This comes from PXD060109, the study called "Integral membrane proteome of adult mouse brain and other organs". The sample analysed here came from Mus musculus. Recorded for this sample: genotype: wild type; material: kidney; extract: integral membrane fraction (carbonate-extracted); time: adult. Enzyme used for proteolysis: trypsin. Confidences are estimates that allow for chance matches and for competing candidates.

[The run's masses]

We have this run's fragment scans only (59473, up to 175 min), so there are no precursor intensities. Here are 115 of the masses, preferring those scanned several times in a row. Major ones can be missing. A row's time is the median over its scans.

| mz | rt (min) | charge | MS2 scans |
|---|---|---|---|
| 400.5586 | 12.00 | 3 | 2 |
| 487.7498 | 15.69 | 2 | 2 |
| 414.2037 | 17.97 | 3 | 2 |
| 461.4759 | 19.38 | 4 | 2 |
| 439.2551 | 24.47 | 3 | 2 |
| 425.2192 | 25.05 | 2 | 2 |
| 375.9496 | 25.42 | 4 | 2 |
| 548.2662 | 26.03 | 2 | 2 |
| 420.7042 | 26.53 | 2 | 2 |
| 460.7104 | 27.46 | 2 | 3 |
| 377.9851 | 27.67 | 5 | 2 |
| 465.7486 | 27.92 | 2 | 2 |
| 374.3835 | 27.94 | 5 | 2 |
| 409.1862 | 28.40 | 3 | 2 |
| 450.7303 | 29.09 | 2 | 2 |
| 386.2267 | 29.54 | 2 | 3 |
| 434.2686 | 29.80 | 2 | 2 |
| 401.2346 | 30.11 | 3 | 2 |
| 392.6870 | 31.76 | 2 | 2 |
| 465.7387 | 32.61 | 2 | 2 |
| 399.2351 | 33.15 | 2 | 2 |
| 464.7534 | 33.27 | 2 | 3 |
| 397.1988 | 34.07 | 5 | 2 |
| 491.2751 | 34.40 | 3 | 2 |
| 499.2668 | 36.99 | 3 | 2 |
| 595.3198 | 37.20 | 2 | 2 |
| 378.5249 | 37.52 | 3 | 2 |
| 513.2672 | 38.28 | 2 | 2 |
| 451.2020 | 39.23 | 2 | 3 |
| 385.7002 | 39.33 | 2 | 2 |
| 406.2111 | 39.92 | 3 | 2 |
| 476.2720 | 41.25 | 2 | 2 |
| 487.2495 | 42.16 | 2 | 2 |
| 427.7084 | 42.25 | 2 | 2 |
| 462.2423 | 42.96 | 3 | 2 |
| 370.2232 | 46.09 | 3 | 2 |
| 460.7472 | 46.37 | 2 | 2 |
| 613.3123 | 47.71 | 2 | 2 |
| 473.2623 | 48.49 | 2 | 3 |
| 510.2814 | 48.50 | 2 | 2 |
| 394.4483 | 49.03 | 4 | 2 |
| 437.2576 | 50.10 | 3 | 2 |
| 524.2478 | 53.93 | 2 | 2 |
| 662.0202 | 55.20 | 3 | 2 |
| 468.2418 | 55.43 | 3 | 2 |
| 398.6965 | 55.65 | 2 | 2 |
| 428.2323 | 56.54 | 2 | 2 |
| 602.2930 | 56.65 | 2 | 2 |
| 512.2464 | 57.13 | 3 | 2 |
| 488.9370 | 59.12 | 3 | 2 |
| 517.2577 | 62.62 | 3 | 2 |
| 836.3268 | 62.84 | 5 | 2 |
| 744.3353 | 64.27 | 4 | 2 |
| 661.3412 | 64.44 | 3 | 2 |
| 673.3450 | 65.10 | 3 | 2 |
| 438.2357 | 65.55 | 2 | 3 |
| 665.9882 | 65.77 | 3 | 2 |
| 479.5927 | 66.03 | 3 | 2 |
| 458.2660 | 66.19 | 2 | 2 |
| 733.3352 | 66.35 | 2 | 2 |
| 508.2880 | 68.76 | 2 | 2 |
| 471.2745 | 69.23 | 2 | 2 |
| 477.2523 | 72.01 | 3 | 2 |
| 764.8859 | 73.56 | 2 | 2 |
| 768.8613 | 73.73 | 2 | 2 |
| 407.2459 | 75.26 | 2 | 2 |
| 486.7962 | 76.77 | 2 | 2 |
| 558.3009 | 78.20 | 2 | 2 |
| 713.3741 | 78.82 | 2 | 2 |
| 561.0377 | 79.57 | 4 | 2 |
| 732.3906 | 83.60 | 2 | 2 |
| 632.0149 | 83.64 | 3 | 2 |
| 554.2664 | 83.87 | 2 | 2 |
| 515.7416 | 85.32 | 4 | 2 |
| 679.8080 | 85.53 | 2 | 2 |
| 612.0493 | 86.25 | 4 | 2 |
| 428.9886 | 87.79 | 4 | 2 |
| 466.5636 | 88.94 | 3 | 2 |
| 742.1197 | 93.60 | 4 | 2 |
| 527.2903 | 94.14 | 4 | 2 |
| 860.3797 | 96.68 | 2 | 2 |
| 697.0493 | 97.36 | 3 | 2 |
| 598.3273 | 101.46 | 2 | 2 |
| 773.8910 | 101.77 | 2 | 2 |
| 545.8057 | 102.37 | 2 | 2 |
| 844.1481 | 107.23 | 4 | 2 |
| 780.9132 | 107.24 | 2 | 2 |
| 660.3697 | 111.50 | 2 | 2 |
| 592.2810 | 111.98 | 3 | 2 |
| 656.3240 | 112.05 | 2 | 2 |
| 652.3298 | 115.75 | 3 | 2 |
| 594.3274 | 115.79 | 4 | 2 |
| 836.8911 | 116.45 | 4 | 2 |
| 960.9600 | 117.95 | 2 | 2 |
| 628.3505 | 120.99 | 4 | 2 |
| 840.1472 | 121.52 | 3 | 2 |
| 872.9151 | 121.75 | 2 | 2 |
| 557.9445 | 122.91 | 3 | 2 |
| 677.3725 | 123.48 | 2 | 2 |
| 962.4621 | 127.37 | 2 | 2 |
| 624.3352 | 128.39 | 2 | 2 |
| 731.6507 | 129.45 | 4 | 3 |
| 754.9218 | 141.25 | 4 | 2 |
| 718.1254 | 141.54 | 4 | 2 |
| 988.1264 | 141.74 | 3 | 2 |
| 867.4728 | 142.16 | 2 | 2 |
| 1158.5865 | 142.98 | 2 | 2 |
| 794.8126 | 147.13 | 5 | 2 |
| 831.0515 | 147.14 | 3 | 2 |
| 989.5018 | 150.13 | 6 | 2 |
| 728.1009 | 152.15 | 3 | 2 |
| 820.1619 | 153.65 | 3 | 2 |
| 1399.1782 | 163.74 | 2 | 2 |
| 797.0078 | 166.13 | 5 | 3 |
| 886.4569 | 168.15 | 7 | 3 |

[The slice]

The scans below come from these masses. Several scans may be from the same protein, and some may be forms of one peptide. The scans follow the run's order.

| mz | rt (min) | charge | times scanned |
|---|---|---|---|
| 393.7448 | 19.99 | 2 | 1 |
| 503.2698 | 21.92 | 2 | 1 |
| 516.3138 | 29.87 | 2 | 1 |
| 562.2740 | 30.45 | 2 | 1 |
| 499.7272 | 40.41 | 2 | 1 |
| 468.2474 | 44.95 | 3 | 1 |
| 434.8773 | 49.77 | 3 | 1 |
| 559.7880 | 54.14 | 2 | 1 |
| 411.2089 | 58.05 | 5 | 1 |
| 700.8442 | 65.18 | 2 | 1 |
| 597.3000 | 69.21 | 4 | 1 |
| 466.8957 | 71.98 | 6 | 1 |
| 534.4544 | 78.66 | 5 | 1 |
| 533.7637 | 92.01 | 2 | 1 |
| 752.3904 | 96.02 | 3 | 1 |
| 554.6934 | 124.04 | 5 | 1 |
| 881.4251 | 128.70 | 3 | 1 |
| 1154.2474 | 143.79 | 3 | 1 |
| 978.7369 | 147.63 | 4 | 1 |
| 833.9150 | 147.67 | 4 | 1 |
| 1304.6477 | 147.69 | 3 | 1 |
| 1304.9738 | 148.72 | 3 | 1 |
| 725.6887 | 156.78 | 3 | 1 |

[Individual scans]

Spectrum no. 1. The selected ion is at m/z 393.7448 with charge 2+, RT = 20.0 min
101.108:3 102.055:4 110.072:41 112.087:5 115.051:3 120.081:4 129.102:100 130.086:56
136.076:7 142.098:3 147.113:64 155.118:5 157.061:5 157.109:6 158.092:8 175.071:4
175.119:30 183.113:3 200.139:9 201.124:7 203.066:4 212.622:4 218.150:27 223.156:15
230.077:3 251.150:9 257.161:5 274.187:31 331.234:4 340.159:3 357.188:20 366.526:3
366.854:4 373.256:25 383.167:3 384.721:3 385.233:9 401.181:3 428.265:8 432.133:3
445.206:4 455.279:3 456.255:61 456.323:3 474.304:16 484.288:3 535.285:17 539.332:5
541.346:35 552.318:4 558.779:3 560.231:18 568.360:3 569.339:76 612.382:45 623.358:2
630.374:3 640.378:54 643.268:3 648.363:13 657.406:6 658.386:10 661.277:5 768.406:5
Interpretation: RAEVLAK
ID confidence: firm, 98%
Lower-ranked matches: none found
Protein: Delta-1-pyrroline-5-carboxylate dehydrogenase, mitochondrial (Aldh4a1, Q8CHT0) (or a close relative)
Fragment annotation:
129.102 y1-H2O
569.339 b5
147.113 y1
456.255 b4
130.086 y1-NH3
640.378 b6
612.382 a6
541.346 a5
218.150 y2
357.188 b3
200.139 y2-H2O
385.233 prec-NH3++
428.265 a4
201.124 y2-NH3
112.087 Imm-R-NH3
331.234 y3
552.318 b5-NH3
102.055 Imm-E
101.108 Imm-K
340.159 b3-NH3

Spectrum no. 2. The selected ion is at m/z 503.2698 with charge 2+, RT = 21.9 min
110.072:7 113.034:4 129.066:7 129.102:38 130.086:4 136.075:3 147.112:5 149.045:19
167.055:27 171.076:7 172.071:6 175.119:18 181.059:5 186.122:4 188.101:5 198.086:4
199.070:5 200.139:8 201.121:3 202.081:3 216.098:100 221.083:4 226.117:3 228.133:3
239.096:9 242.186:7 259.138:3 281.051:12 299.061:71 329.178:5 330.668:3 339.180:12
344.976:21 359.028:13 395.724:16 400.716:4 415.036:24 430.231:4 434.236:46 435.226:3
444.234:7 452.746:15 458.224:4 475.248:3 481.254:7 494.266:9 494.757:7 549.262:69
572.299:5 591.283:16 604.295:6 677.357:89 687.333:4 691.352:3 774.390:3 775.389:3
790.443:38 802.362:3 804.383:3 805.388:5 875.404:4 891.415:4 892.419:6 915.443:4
Interpretation: TNIKDGTTR
ID confidence: firm, 99%
Lower-ranked matches: none found
Protein: Argininosuccinate synthase (Ass1, P16460)
Fragment annotation:
216.098 b2
677.357 y6
549.262 y5
434.236 y4
790.443 y7
175.119 y1
395.724 y7++
452.746 y8++
339.180 y6++
494.266 prec-H2O++
200.139 int NI-CO
444.234 y8-NH3++
494.757 prec-NH3++
242.186 int IK
329.178 b3
199.070 b2-NH3
188.101 a2
572.299 b5
198.086 b2-H2O
330.668 y6-NH3++
228.133 int NI
259.138 y2-NH3

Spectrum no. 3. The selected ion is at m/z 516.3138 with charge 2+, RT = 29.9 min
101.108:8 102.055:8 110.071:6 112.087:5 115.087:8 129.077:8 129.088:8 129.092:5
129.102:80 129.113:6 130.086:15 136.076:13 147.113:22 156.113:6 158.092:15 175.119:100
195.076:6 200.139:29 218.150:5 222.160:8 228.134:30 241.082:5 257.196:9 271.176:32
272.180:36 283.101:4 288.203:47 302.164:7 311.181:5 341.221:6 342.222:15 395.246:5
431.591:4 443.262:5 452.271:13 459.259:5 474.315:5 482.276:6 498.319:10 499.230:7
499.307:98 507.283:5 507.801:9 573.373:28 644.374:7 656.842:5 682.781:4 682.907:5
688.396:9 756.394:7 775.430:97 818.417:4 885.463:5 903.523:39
Interpretation: KKSDALTLR
ID confidence: firm, 99%
Lower-ranked matches: none found
Protein: V-type proton ATPase subunit D (Atp6v1d, P57746)
Fragment annotation:
175.119 y1
775.430 y7
288.203 y2
903.523 y8
271.176 y2-NH3
573.373 y5
158.092 y1-NH3
452.271 y8++
257.196 b2
507.801 prec-NH3++
688.396 y6
101.108 a1
129.113 Imm-R
443.262 y8-H2O++
112.087 Imm-R-NH3
459.259 b4

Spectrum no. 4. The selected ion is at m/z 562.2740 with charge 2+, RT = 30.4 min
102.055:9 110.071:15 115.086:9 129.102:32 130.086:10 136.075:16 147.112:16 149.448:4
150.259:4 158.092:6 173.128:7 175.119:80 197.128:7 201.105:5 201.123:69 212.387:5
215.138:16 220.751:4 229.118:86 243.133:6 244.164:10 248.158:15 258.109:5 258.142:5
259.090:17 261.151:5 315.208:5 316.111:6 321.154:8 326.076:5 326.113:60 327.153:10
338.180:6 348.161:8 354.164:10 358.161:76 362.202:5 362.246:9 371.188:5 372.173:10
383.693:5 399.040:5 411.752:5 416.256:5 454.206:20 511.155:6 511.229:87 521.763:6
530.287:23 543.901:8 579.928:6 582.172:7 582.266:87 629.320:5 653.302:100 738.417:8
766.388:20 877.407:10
Interpretation: VEEIAAGKC[Trioxidation]R
ID confidence: good, 90%
Lower-ranked matches: none found
Protein: Large ribosomal subunit protein eL20 (Rpl18a, P62717)
Fragment annotation:
653.302 y6
582.266 y5
511.229 y4
229.118 b2
175.119 y1
358.161 b3
201.123 a2
326.113 y2
766.388 y7
454.206 y3
259.090 int EE
215.138 int EI-CO
354.164 int EEI-H2O
372.173 int EEI
327.153 y6++
102.055 Imm-E
158.092 y1-NH3
243.133 int EI
383.693 y7++

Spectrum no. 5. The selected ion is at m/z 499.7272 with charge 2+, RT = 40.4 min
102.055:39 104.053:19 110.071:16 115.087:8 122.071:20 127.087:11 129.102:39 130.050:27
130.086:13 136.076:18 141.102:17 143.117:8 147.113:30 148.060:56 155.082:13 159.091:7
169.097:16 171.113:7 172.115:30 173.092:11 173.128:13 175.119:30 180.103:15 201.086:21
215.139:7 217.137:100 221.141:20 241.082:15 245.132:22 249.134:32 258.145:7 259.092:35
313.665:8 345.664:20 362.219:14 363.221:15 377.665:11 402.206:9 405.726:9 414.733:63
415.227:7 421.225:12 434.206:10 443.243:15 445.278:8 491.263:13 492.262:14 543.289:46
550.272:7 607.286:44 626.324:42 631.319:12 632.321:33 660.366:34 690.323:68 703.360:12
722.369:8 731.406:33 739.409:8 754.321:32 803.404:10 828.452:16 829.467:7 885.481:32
Interpretation: MLM[Oxidation]GEVM[Oxidation]R
ID confidence: firm, 99%
Lower-ranked matches: none found
Protein: V-type proton ATPase subunit D (Atp6v1d, P57746)
Fragment annotation:
217.137 a2
690.323 y6-CH4SO
543.289 y5-CH4SO
607.286 y5
102.055 Imm-E
754.321 y6
175.119 y1
245.132 b2
345.664 y6-CH4SO++
104.053 Imm-M
421.225 y3
377.665 y6++
803.404 y7-CH4SO
434.206 y7++
402.206 y7-CH4SO++
Likely interfering peptide: IGPASQGLQK/2 at m/z 499.79, with y1 147.113, b2 171.113, y4 445.278, y6 660.366, y7 731.406, y8 828.452, y9 885.481

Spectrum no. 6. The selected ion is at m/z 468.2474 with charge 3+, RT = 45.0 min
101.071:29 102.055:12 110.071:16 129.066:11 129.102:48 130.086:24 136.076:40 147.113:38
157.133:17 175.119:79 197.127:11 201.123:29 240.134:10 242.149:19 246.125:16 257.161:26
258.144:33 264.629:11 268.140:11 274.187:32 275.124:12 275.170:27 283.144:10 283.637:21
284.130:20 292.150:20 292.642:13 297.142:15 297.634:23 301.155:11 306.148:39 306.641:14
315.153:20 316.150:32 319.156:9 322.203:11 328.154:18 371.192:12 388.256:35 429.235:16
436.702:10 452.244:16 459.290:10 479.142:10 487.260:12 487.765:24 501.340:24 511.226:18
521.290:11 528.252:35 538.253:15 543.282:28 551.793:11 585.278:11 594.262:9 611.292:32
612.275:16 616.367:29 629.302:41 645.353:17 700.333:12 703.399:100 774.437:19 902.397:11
Interpretation: QRENTASDILQK
ID confidence: firm, 99%
Lower-ranked matches: none found
Protein: DnaJ homolog subfamily C member 11 (Dnajc11, Q5U458)
Fragment annotation:
703.399 y6
129.102 y1-H2O
629.302 b5
306.148 b5-H2O++
147.113 y1
528.252 b4
388.256 y3
258.144 y2-NH3
316.150 int SDI
611.292 b5-H2O
101.071 a1
616.367 y5
275.170 y2
257.161 y2-H2O
501.340 y4
130.086 y1-NH3
315.153 b5++
242.149 int LQ
774.437 y7
511.226 b4-NH3
612.275 b5-NH3
429.235 y8-H2O++
306.641 b5-NH3++
102.055 Imm-E
700.333 b6
268.140 b2-NH3
902.397 b8
264.629 b4++

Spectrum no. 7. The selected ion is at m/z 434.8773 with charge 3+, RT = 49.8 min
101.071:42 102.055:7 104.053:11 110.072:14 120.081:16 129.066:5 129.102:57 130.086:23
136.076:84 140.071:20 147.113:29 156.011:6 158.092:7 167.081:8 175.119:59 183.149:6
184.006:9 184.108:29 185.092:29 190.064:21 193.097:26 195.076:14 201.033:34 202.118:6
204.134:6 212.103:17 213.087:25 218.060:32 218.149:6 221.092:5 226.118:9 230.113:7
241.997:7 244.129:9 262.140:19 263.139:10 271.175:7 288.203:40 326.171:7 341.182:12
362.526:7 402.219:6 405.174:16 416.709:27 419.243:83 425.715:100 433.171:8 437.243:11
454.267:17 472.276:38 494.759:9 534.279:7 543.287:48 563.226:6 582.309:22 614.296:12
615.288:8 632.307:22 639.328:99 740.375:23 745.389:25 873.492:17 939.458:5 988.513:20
Interpretation: GC[Carbamidomethyl]PDKLC[Carbamidomethyl]PLDK
ID confidence: firm, 99%
Lower-ranked matches: none found
Protein: Lysophosphatidic acid phosphatase type 6 (Acp6, Q8BP40)
Fragment annotation:
129.102 y1-H2O
543.287 y9++
472.276 y4
218.060 b2
147.113 y1
745.389 y6
130.086 y1-NH3
632.307 y5
190.064 a2
988.513 y8
262.140 y2
454.267 y4-H2O
873.492 y7
341.182 int PDK
614.296 y5-H2O
437.243 y7++
494.759 y8++
244.129 y2-H2O
534.279 y9-H2O++
362.526 y9+++
326.171 int PLD
402.219 int KLC[Carbamidomethyl]
Likely interfering peptide: QTGYMLR/2 at m/z 434.72, with y1 175.119, b2 230.113, y2 288.203, y3 419.243, y4 582.309, y5 639.328, y6 740.375

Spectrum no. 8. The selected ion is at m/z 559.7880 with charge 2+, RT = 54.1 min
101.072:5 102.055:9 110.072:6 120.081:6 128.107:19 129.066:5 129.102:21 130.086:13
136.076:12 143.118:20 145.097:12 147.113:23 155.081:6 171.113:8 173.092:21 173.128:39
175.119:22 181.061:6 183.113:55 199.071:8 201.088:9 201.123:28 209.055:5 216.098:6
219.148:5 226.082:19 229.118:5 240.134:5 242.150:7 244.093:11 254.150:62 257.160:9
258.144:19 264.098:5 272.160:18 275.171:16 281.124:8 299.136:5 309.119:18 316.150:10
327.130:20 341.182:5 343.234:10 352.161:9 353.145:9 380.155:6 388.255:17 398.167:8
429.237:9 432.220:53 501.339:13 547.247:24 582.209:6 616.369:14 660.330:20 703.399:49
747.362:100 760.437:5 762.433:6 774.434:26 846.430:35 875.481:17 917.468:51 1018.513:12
Compared with scan 6, the neutral mass is about 284.16 Da lighter. Recurring here: that scan's y1, y2, y3, y4, y5, y6 and y7. Moved by the same mass: scan 6's b4 to 244.093 (b2 here).
Interpretation: ENTASDILQK
ID confidence: firm, 99%
Lower-ranked matches: none found
Protein: DnaJ homolog subfamily C member 11 (Dnajc11, Q5U458)
Fragment annotation:
703.399 y6
774.434 y7
147.113 y1
129.102 y1-H2O
327.130 b3-H2O
258.144 y2-NH3
226.082 b2-H2O
388.255 y3
875.481 y8
275.171 y2
616.369 y5
130.086 y1-NH3
501.339 y4
244.093 b2
316.150 int SDI
102.055 a1
429.237 y8-H2O++
257.160 y2-H2O
398.167 b4-H2O
216.098 a2
101.072 Imm-Q

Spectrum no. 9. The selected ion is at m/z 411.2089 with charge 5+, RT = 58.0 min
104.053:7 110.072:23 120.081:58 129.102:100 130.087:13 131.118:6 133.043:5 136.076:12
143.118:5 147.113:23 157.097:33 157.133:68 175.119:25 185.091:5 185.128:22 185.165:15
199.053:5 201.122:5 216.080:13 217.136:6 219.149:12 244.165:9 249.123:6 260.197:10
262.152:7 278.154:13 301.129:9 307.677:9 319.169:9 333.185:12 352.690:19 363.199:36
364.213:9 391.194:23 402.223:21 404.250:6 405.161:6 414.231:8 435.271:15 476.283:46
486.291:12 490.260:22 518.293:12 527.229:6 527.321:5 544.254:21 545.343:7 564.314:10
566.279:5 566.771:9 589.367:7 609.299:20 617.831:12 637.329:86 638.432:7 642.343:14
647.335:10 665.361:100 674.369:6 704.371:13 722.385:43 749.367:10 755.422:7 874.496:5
Interpretation: LC[Carbamidomethyl]MLYHPDKHRDPELK
ID confidence: good, 90%
Lower-ranked matches: none found
Protein: DnaJ homolog subfamily C member 11 (Dnajc11, Q5U458)
Fragment annotation:
129.102 y1-H2O
110.072 Imm-H
147.113 y1
130.087 y1-NH3
486.291 y4
617.831 y10++
136.076 Imm-Y
260.197 y2
104.053 Imm-M
405.161 b3
133.043 Imm-C(cam)
Likely interfering peptide: VEKDGLILTSR/3 at m/z 410.91, with y1 175.119, y2 262.152, y3 363.199, y4 476.283, y5 589.367, b6 642.343, y8 874.496

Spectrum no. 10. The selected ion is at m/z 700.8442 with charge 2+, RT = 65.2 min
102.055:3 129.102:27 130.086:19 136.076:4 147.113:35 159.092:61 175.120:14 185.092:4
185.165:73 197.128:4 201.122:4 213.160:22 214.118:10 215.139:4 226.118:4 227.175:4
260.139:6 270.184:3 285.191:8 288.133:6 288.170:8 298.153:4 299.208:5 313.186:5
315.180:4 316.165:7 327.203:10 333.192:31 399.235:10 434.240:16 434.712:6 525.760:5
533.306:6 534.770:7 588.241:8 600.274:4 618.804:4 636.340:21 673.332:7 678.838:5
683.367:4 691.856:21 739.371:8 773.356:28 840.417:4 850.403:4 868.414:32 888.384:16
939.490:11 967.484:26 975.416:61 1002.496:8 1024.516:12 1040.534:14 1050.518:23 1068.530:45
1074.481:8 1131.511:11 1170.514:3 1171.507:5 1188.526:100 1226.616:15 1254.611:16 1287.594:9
Interpretation: IVGGVSDANSYYR
ID confidence: firm, 99%
Lower-ranked matches: none found
Protein: Trimeric intracellular cation channel type B (Tmem38b, Q9DAV9)
Fragment annotation:
1188.526 y11
185.165 a2
975.416 y8
773.356 y6
213.160 b2
888.384 y7
175.120 y1
1131.511 y10
327.203 b4
214.118 int VGG
1287.594 y12
1074.481 y9
299.208 a4
313.186 int VGGV
1171.507 y11-NH3
136.076 Imm-Y
1170.514 y11-H2O
270.184 b3
Likely interfering peptide: ELRPNEEVTWK/2 at m/z 700.86, with y1 147.113, y2 333.192, b3 399.235, y3 434.240, y4 533.306, b6 739.371, b7 868.414, b8 967.484, b9 1068.530, b10 1254.611

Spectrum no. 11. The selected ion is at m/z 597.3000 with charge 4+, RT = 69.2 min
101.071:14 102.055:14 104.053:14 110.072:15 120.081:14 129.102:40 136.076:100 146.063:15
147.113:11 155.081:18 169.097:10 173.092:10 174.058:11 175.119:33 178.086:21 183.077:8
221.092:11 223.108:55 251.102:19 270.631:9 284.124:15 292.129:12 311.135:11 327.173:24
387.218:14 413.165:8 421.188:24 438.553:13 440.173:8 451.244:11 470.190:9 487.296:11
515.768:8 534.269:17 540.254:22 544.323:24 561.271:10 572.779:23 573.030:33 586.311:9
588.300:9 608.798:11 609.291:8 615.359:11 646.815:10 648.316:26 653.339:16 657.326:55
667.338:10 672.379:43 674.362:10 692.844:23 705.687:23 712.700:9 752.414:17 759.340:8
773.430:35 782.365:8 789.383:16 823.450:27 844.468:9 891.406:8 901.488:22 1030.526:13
Interpretation: YSPAYAHLVAPGEEGATGAGPSKR
ID confidence: firm, 99%
Lower-ranked matches: none found
Protein: Peroxisomal targeting signal 1 receptor (Pex5, O09012)
Fragment annotation:
136.076 Imm-Y
657.326 y14++
223.108 a2
672.379 y7
773.430 y8
175.119 y1
648.316 y14-H2O++
544.323 y5
692.844 y15++
540.254 int PAYAH
901.488 y10
251.102 b2
155.081 int PG
653.339 int PAYAHL
110.072 Imm-H
284.124 int PGE
102.055 Imm-E
387.218 y8++
438.553 y14+++
1030.526 y11
615.359 y6
608.798 y13++
487.296 y4
451.244 y10++
169.097 int PA
173.092 int AT
470.190 int PGEEG
844.468 y9
712.700 y22+++
413.165 int PGEE
515.768 y11++

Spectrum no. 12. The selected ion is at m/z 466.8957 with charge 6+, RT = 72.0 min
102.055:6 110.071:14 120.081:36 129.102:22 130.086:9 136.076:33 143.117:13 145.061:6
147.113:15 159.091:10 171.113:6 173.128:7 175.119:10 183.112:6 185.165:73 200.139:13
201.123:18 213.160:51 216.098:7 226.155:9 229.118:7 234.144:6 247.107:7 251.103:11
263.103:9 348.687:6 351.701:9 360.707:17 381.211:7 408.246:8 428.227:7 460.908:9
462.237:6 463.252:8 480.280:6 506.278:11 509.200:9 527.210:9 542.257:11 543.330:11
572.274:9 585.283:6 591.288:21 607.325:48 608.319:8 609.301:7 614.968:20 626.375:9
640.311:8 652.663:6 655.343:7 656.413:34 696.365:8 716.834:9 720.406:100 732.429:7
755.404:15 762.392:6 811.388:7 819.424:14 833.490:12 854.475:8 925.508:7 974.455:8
Interpretation: FDYTVTNLAGGPKPHSHYDTEYRK
ID confidence: good, 90%
Lower-ranked matches: none found
Protein: Lysophosphatidic acid phosphatase type 6 (Acp6, Q8BP40)
Fragment annotation:
120.081 Imm-F
136.076 Imm-Y
129.102 y1-H2O
591.288 y15+++
614.968 y16+++
147.113 y1
110.071 Imm-H
130.086 y1-NH3
716.834 y11++
263.103 b2
509.200 b4-H2O
572.274 y14+++
527.210 b4
974.455 y7
696.365 y5
811.388 y6
102.055 Imm-E
652.663 y17+++
348.687 y5++
Likely interfering peptide: VLLTM[Oxidation]IAR/2 at m/z 466.78, with y1 175.119, b2 213.160, y4 506.278, y5 607.325, y6 720.406, y7 833.490

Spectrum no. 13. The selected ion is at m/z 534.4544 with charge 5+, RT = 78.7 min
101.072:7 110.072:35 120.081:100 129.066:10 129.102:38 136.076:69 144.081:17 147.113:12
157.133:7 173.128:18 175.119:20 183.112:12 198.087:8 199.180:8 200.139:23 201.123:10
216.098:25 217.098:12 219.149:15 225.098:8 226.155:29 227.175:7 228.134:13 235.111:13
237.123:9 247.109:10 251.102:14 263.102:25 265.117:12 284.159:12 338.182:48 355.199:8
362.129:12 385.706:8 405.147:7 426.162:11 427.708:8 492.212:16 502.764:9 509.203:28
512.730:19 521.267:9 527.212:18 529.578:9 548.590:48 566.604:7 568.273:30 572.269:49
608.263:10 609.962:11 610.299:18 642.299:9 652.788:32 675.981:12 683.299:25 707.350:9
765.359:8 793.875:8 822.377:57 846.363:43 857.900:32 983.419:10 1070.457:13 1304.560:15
Against scan 12, the neutral mass is about 128.09 Da lighter. Recurring here: scan 12's b2 and b4. Moved by the same mass, divided by the ion's charge: scan 12's y5 to 568.273 (y4 here), y6 to 683.299 (y5 here), y7 to 846.363 (y6 here), y11++ to 652.788 (y10++ here), y14+++ to 529.578 (y13+++ here).
Interpretation: FDYTVTNLAGGPKPHSHYDTEYR
ID confidence: firm, 99%
Lower-ranked matches: none found
Protein: Lysophosphatidic acid phosphatase type 6 (Acp6, Q8BP40)
Fragment annotation:
120.081 Imm-F
136.076 Imm-Y
822.377 y14++
572.269 y15+++
338.182 y2
548.590 y14+++
846.363 y6
110.072 Imm-H
857.900 y15++
652.788 y10++
568.273 y4
226.155 int PK
509.203 b4-H2O
683.299 y5
216.098 int TN
263.102 b2
200.139 int NL-CO
175.119 y1
610.299 y16+++ isotope
527.212 b4
173.128 int TV-CO
492.212 y7++
1304.560 y10
1070.457 y8
228.134 int NL
235.111 a2
183.112 int TV-H2O
265.117 int YT
426.162 b3
609.962 y16+++
247.109 int YT-H2O
983.419 y7
201.123 int TV
129.066 int AG
529.578 y13+++
237.123 int YT-CO
198.087 int TN-H2O
765.359 y12++
225.098 int HS
793.875 y13++
101.072 int AG-CO

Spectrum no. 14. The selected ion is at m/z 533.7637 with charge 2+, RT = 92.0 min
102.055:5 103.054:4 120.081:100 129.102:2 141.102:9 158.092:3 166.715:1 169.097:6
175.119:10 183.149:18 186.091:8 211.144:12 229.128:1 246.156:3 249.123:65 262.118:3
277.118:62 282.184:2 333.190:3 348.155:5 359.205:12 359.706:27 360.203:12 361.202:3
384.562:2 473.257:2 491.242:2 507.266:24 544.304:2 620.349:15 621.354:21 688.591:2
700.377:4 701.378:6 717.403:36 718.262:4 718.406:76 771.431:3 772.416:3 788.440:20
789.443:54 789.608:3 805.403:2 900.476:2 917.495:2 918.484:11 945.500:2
Interpretation: unassigned

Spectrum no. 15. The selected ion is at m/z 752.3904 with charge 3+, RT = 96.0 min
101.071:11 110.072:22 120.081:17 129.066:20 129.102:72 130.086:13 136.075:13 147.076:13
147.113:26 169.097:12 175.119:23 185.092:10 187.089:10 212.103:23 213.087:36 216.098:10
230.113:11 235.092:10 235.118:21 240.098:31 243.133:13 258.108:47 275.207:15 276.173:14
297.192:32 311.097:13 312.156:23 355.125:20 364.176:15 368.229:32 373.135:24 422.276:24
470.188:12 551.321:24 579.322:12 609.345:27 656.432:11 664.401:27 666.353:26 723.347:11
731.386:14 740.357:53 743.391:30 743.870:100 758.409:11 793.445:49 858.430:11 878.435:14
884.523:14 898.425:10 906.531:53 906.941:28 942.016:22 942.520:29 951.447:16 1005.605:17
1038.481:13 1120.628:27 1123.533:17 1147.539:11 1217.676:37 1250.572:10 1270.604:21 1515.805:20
Interpretation: [Formyl]-TQDPAKAPNSPDVLEIEFKK
ID confidence: good, 85%
Lower-ranked matches: none found
Protein: Argininosuccinate synthase (Ass1, P16460)
Fragment annotation:
129.102 y1-H2O
906.531 y7
740.357 b7
793.445 y6
258.108 b2
1217.676 y10
213.087 int DP
297.192 int PAK
368.229 int PAKA
240.098 b2-H2O
942.520 y17++ isotope
664.401 y5
1120.628 y9
609.345 y10++
147.113 y1
551.321 y4
373.135 b3
422.276 y3
312.156 int PDV
212.103 int PN
942.016 y17++
355.125 b3-H2O
1515.805 y13
120.081 Imm-F
1005.605 y8
951.447 b9
275.207 y2
276.173 int FK
243.133 int LE
1038.481 b10
130.086 y1-NH3
579.322 int PAKAPN
169.097 int PA
470.188 b4
230.113 a2
723.347 b14-NH3++
101.071 Imm-Q
758.409 y13++
1250.572 b12
185.092 int SP

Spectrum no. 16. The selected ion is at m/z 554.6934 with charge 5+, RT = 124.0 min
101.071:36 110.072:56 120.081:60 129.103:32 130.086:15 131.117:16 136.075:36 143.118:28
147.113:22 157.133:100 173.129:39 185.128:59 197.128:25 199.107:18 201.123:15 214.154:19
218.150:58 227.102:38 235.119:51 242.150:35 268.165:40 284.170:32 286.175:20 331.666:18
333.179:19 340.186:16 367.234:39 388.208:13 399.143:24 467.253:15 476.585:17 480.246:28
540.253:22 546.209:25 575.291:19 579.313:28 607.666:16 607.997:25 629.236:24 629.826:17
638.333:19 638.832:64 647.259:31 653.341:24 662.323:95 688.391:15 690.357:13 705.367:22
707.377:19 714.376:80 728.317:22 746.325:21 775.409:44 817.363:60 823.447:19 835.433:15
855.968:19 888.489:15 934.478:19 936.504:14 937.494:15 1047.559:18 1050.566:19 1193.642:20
Interpretation: TC[Carbamidomethyl]HFTVALQLGIPHSFALISYQHK as its M+1 isotope
ID confidence: firm, 99%
Lower-ranked matches: none found
Protein: DnaJ homolog subfamily C member 11 (Dnajc11, Q5U458)
Fragment annotation:
662.323 y5
714.376 y12++
817.363 b7
120.081 Imm-F
110.072 Imm-H
775.409 y6
268.165 int GIP
136.075 Imm-Y
101.071 Imm-Q
129.103 y1-H2O
284.170 y2
647.259 b5
546.209 b4
653.341 int PHSFAL
399.143 b3
728.317 b6-H2O
705.367 y12-H2O++
147.113 y1
540.253 int PHSFA
746.325 b6
855.968 y15++
575.291 y4
331.666 y5++
476.585 y12+++
130.086 y1-NH3
888.489 y7
388.208 y6++

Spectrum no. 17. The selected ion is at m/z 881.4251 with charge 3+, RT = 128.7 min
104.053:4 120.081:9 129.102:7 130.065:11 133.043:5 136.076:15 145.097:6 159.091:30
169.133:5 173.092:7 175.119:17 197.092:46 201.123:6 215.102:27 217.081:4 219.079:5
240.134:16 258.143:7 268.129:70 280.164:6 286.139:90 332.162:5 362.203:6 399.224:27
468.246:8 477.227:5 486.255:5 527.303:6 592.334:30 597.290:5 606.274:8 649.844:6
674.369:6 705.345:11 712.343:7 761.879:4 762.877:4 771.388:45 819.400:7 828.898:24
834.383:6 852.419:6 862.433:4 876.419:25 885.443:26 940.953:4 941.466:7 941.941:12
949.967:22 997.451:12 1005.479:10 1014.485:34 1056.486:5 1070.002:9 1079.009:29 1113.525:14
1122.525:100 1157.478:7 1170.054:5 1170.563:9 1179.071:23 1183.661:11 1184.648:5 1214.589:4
Interpretation: [Acetyl]-ATALSEEELDNEDYYSLLNVRR
ID confidence: firm, 99%
Lower-ranked matches: none found
Protein: DnaJ homolog subfamily C member 11 (Dnajc11, Q5U458)
Fragment annotation:
1122.525 y18++
286.139 b3
268.129 b3-H2O
197.092 b2-H2O
771.388 y12++
1014.485 y16++
592.334 y9++
1079.009 y17++
215.102 b2
399.224 b4
885.443 y14++
828.898 y13++
1179.071 y19++
949.967 y15++
175.119 y1
136.076 Imm-Y
1113.525 y18-H2O++
1183.661 y9
1005.479 y16-H2O++
1070.002 y17-H2O++
1170.563 y19-H2O++ isotope
468.246 b5-H2O
173.092 int TA
258.143 a3
201.123 int LS
649.844 y10++
527.303 y4-NH3
145.097 int TA-CO
1170.054 y19-H2O++
597.290 b6-H2O
486.255 b5
940.953 y15-H2O++
762.877 y12-NH3++
1214.589 y20++
217.081 int SE
Likely interfering peptide: SMLLNYQHHWIVDNMPVTWC[Carbamidomethyl]YEVEDSQK/4 at m/z 881.40, with b2 219.079, b3 332.162, y3 362.203, y4 477.227, y5 606.274, y6 705.345, y7 834.383, y8 997.451, y9 1157.478

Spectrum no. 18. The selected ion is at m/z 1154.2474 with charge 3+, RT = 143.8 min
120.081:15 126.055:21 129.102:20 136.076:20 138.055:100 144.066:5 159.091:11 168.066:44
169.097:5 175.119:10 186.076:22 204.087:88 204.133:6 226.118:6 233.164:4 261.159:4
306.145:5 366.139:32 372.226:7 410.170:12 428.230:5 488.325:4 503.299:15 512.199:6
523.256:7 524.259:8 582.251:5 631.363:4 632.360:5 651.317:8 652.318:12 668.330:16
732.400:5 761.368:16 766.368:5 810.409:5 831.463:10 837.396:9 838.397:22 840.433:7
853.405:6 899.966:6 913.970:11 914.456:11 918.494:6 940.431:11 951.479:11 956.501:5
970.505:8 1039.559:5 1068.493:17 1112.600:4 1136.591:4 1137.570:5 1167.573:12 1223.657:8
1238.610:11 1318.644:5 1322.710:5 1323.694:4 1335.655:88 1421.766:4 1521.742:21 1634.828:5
Interpretation: KVFIEDVSKEFVEEFIWPAVQSSALYEDR
ID confidence: firm, 99%
Lower-ranked matches: none found
Protein: Argininosuccinate synthase (Ass1, P16460)
Fragment annotation:
1335.655 y12
1521.742 y13
136.076 Imm-Y
1068.493 y9
668.330 y12++
761.368 y13++
120.081 Imm-F
1167.573 y10
1238.610 y11
159.091 Imm-W
940.431 y8
913.970 b15++
175.119 y1
831.463 b7
970.505 b16++
840.433 b14++
918.494 b8
853.405 y7
732.400 b6
1634.828 y14
1322.710 b11
582.251 y4
766.368 y6
1318.644 y12-NH3
488.325 b4
1421.766 b12

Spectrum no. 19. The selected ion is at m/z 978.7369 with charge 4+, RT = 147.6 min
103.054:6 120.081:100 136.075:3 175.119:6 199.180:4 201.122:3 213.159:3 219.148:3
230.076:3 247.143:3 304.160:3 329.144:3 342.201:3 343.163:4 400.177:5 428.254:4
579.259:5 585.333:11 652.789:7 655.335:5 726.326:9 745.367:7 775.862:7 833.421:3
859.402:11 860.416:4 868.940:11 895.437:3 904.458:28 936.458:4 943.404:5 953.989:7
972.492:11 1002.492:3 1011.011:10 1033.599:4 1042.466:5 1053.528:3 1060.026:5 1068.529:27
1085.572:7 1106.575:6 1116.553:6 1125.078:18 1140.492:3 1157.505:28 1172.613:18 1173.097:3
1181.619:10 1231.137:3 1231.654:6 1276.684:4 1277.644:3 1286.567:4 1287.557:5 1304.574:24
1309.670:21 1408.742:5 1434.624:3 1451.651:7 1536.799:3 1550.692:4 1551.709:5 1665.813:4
Interpretation: TGVGINNGDDVDFFVLLDNVAAEQVHSLLNC[Carbamidomethyl]PALER
ID confidence: firm, 99%
Lower-ranked matches: none found
Protein: Lysophosphatidic acid phosphatase type 6 (Acp6, Q8BP40)
Fragment annotation:
120.081 Imm-F
1157.505 b12
904.458 y16++
1068.529 y19++
1304.574 b13
1309.670 y11
1125.078 y20++
1172.613 y10
585.333 y5
972.492 y8
859.402 y7
868.940 y15++
1181.619 y21++
1011.011 y18++
1451.651 b14
953.989 y17++
1085.572 y9
745.367 y6
175.119 y1
1116.553 y20-NH3++
655.335 y11++
1287.557 b13-NH3
1060.026 y19-NH3++
1042.466 b11
1408.742 y12
943.404 b10
1551.709 b15 isotope
428.254 b5
860.416 y15-NH3++
343.163 int LDN
1550.692 b15
1286.567 b13-H2O
1665.813 y14
1173.097 y21-NH3++
833.421 y14++
1231.137 y22++
201.122 int SL
230.076 int DN
1536.799 y13
1002.492 y18-NH3++
1434.624 b14-NH3
329.144 int DNV
219.148 int FV-CO
304.160 y2
213.159 int VL
1140.492 b12-NH3
247.143 int FV
342.201 int LLD
895.437 y16-H2O++

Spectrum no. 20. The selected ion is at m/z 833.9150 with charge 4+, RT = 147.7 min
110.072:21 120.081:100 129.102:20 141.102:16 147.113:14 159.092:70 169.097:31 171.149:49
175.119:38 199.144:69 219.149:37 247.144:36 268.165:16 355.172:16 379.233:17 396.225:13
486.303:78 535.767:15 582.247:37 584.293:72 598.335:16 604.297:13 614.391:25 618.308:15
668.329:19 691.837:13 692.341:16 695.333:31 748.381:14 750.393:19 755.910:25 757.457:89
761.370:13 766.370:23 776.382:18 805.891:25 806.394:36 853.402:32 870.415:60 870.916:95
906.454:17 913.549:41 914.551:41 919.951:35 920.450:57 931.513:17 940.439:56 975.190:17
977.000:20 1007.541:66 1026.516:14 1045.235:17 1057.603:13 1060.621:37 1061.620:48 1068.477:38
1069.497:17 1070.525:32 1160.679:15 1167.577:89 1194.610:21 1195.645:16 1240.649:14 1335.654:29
Relative to scan 18, the neutral mass is about 128.09 Da lighter. Shared peaks include scan 18's y6, y7, y8, y9, y10, y12, y12++ and y13++. Moved by the same mass, divided by the ion's charge: that scan's b6 to 604.297 (b5 here), b11 to 1194.610 (b10 here), b14++ to 776.382 (b13++ here), b16++ to 906.454 (b15++ here).
Interpretation: VFIEDVSKEFVEEFIWPAVQSSALYEDR
ID confidence: firm, 99%
Lower-ranked matches: none found
Protein: Argininosuccinate synthase (Ass1, P16460)
Fragment annotation:
120.081 Imm-F
1167.577 y10
584.293 y10++
159.092 Imm-W
940.439 y8
175.119 y1
1068.477 y9
219.149 a2
582.247 y4
247.144 b2
853.402 y7
695.333 y5
1335.654 y12
766.370 y6
1194.610 b10
668.329 y12++
776.382 b13++
906.454 b15++
268.165 int PAV
761.370 y13++
604.297 b5
396.225 int PAVQ

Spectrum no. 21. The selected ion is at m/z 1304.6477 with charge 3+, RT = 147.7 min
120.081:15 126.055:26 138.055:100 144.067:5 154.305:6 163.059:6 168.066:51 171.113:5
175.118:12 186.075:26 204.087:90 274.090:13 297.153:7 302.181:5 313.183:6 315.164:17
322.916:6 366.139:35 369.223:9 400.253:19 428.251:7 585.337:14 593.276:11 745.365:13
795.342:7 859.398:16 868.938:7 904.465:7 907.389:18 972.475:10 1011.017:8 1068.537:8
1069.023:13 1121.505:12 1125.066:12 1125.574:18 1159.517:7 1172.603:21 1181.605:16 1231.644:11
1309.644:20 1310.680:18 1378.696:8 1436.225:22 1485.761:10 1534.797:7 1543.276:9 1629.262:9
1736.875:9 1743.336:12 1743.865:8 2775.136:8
The same neutral mass as scan 19, at another charge and at about the same time. Recurring here: that scan's y10, y11, y15++, y16++, y18++, y19++, y20++ and y21++.
Interpretation: TGVGINNGDDVDFFVLLDNVAAEQVHSLLNC[Carbamidomethyl]PALER
ID confidence: good, 90%
Lower-ranked matches: none found
Protein: Lysophosphatidic acid phosphatase type 6 (Acp6, Q8BP40)
Fragment annotation:
1172.603 y10
1309.644 y11
400.253 a5
1125.574 y20++ isotope
315.164 b4
859.398 y7
1181.605 y21++
120.081 Imm-F
585.337 y5
745.365 y6
1125.066 y20++
175.118 y1
972.475 y8
1736.875 y15
1011.017 y18++
1068.537 y19++
904.465 y16++
868.938 y15++
297.153 b4-H2O
428.251 b5

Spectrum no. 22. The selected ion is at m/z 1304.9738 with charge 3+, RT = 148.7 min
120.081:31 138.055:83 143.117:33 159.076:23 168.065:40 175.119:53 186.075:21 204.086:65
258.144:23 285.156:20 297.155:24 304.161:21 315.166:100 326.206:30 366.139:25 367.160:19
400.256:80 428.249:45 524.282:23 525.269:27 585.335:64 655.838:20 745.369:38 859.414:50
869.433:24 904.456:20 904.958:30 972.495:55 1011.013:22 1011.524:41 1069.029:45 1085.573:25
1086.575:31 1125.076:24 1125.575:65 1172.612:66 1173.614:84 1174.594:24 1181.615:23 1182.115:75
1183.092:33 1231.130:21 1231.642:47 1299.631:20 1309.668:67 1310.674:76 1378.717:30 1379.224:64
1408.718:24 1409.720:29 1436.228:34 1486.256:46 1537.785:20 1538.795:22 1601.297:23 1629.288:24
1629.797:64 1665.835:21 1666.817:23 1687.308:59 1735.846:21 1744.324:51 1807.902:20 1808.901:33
Against scan 21, the neutral mass is about 0.98 Da heavier. Recurring here: that scan's b5, y1, y5, y6, y7, y8, y10 and y11. Moved by the same mass, divided by the ion's charge: that scan's y15++ to 869.433, y16++ to 904.958, y18++ to 1011.524, y19++ to 1069.029, y20++ to 1125.575.
Interpretation: TGVGINNGDDVDFFVLLDNVAAEQ[Deamidated]VHSLLNC[Carbamidomethyl]PALER
ID confidence: fair, 80%
Lower-ranked matches: none found
Protein: Lysophosphatidic acid phosphatase type 6 (Acp6, Q8BP40), if the peptide is right
Fragment annotation:
315.166 b4
1173.614 y21-NH3++
400.256 a5
1310.674 y11 isotope
1182.115 y21++
1309.668 y11
1172.612 y10
1125.575 y20++
585.335 y5
1379.224 y24++ isotope
1629.797 y29++ isotope
972.495 y8
175.119 y1
859.414 y7
1231.642 y22++
1069.029 y19++
428.249 b5
1011.524 y18++
745.369 y6
1436.228 y25++
1808.901 y16
1086.575 y9 isotope
120.081 Imm-F
1378.717 y24++
904.958 y16++
1409.720 y12 isotope
525.269 b6-NH3
1085.573 y9
869.433 y15++
1629.288 y29++
297.155 b4-H2O
1408.718 y12
258.144 b3
1666.817 y14
159.076 b2
524.282 b6-H2O
1538.795 y13 isotope
304.161 y2
285.156 int GIN
1537.785 y13

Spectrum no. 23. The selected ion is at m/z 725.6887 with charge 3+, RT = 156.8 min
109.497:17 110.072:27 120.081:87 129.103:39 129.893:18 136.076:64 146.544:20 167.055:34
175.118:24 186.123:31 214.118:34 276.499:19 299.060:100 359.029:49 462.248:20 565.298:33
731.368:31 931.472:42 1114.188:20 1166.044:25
Interpretation: not identified

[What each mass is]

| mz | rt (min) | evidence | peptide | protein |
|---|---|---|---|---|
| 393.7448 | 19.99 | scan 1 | RAEVLAK | Aldh4a1 (or a close relative) |
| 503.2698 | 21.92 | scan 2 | TNIKDGTTR | Ass1 |
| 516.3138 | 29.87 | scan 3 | KKSDALTLR | Atp6v1d |
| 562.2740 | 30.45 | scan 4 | VEEIAAGKC[Trioxidation]R | Rpl18a |
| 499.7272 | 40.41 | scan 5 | MLM[Oxidation]GEVM[Oxidation]R | Atp6v1d |
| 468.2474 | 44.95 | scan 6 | QRENTASDILQK | Dnajc11 |
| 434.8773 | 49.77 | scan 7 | GC[Carbamidomethyl]PDKLC[Carbamidomethyl]PLDK | Acp6 |
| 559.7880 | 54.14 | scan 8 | ENTASDILQK | Dnajc11 |
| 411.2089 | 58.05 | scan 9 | LC[Carbamidomethyl]MLYHPDKHRDPELK | Dnajc11 |
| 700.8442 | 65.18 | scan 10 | IVGGVSDANSYYR | Tmem38b |
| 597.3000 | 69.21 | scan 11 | YSPAYAHLVAPGEEGATGAGPSKR | Pex5 |
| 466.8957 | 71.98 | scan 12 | FDYTVTNLAGGPKPHSHYDTEYRK | Acp6 |
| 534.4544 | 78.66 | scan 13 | FDYTVTNLAGGPKPHSHYDTEYR | Acp6 |
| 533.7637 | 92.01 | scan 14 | unassigned | - |
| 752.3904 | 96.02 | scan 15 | [Formyl]-TQDPAKAPNSPDVLEIEFKK | Ass1 |
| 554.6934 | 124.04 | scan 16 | TC[Carbamidomethyl]HFTVALQLGIPHSFALISYQHK as its M+1 isotope | Dnajc11 |
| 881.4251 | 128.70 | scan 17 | [Acetyl]-ATALSEEELDNEDYYSLLNVRR | Dnajc11 |
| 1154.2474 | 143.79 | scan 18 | KVFIEDVSKEFVEEFIWPAVQSSALYEDR | Ass1 |
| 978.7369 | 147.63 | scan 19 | TGVGINNGDDVDFFVLLDNVAAEQVHSLLNC[Carbamidomethyl]PALER | Acp6 |
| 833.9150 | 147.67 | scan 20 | VFIEDVSKEFVEEFIWPAVQSSALYEDR | Ass1 |
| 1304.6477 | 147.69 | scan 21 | TGVGINNGDDVDFFVLLDNVAAEQVHSLLNC[Carbamidomethyl]PALER | Acp6 |
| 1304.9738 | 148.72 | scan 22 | TGVGINNGDDVDFFVLLDNVAAEQ[Deamidated]VHSLLNC[Carbamidomethyl]PALER (uncertain) | Acp6, if the peptide is right |
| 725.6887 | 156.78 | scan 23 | unassigned | - |

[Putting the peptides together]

- Scans 2, 15, 18 and 20: 4 peptides of Argininosuccinate synthase (Ass1, P16460). These scans cover residues 58-86, 210-229 and 236-244 of its 412 residues.
- Scans 3 and 5: 2 peptides of V-type proton ATPase subunit D (Atp6v1d, P57746). These scans cover residues 35-43 and 56-63 of its 247 residues.
- Scans 6, 8, 9, 16 and 17: 5 peptides of DnaJ homolog subfamily C member 11 (Dnajc11, Q5U458). These scans cover residues 2-23, 37-52, 290-313 and 423-434 of its 559 residues.
- Scans 7, 12, 13, 19 and 21: 4 peptides of Lysophosphatidic acid phosphatase type 6 (Acp6, Q8BP40). These scans cover residues 82-105, 229-264 and 379-389 of its 418 residues. Scan 22 may belong here too.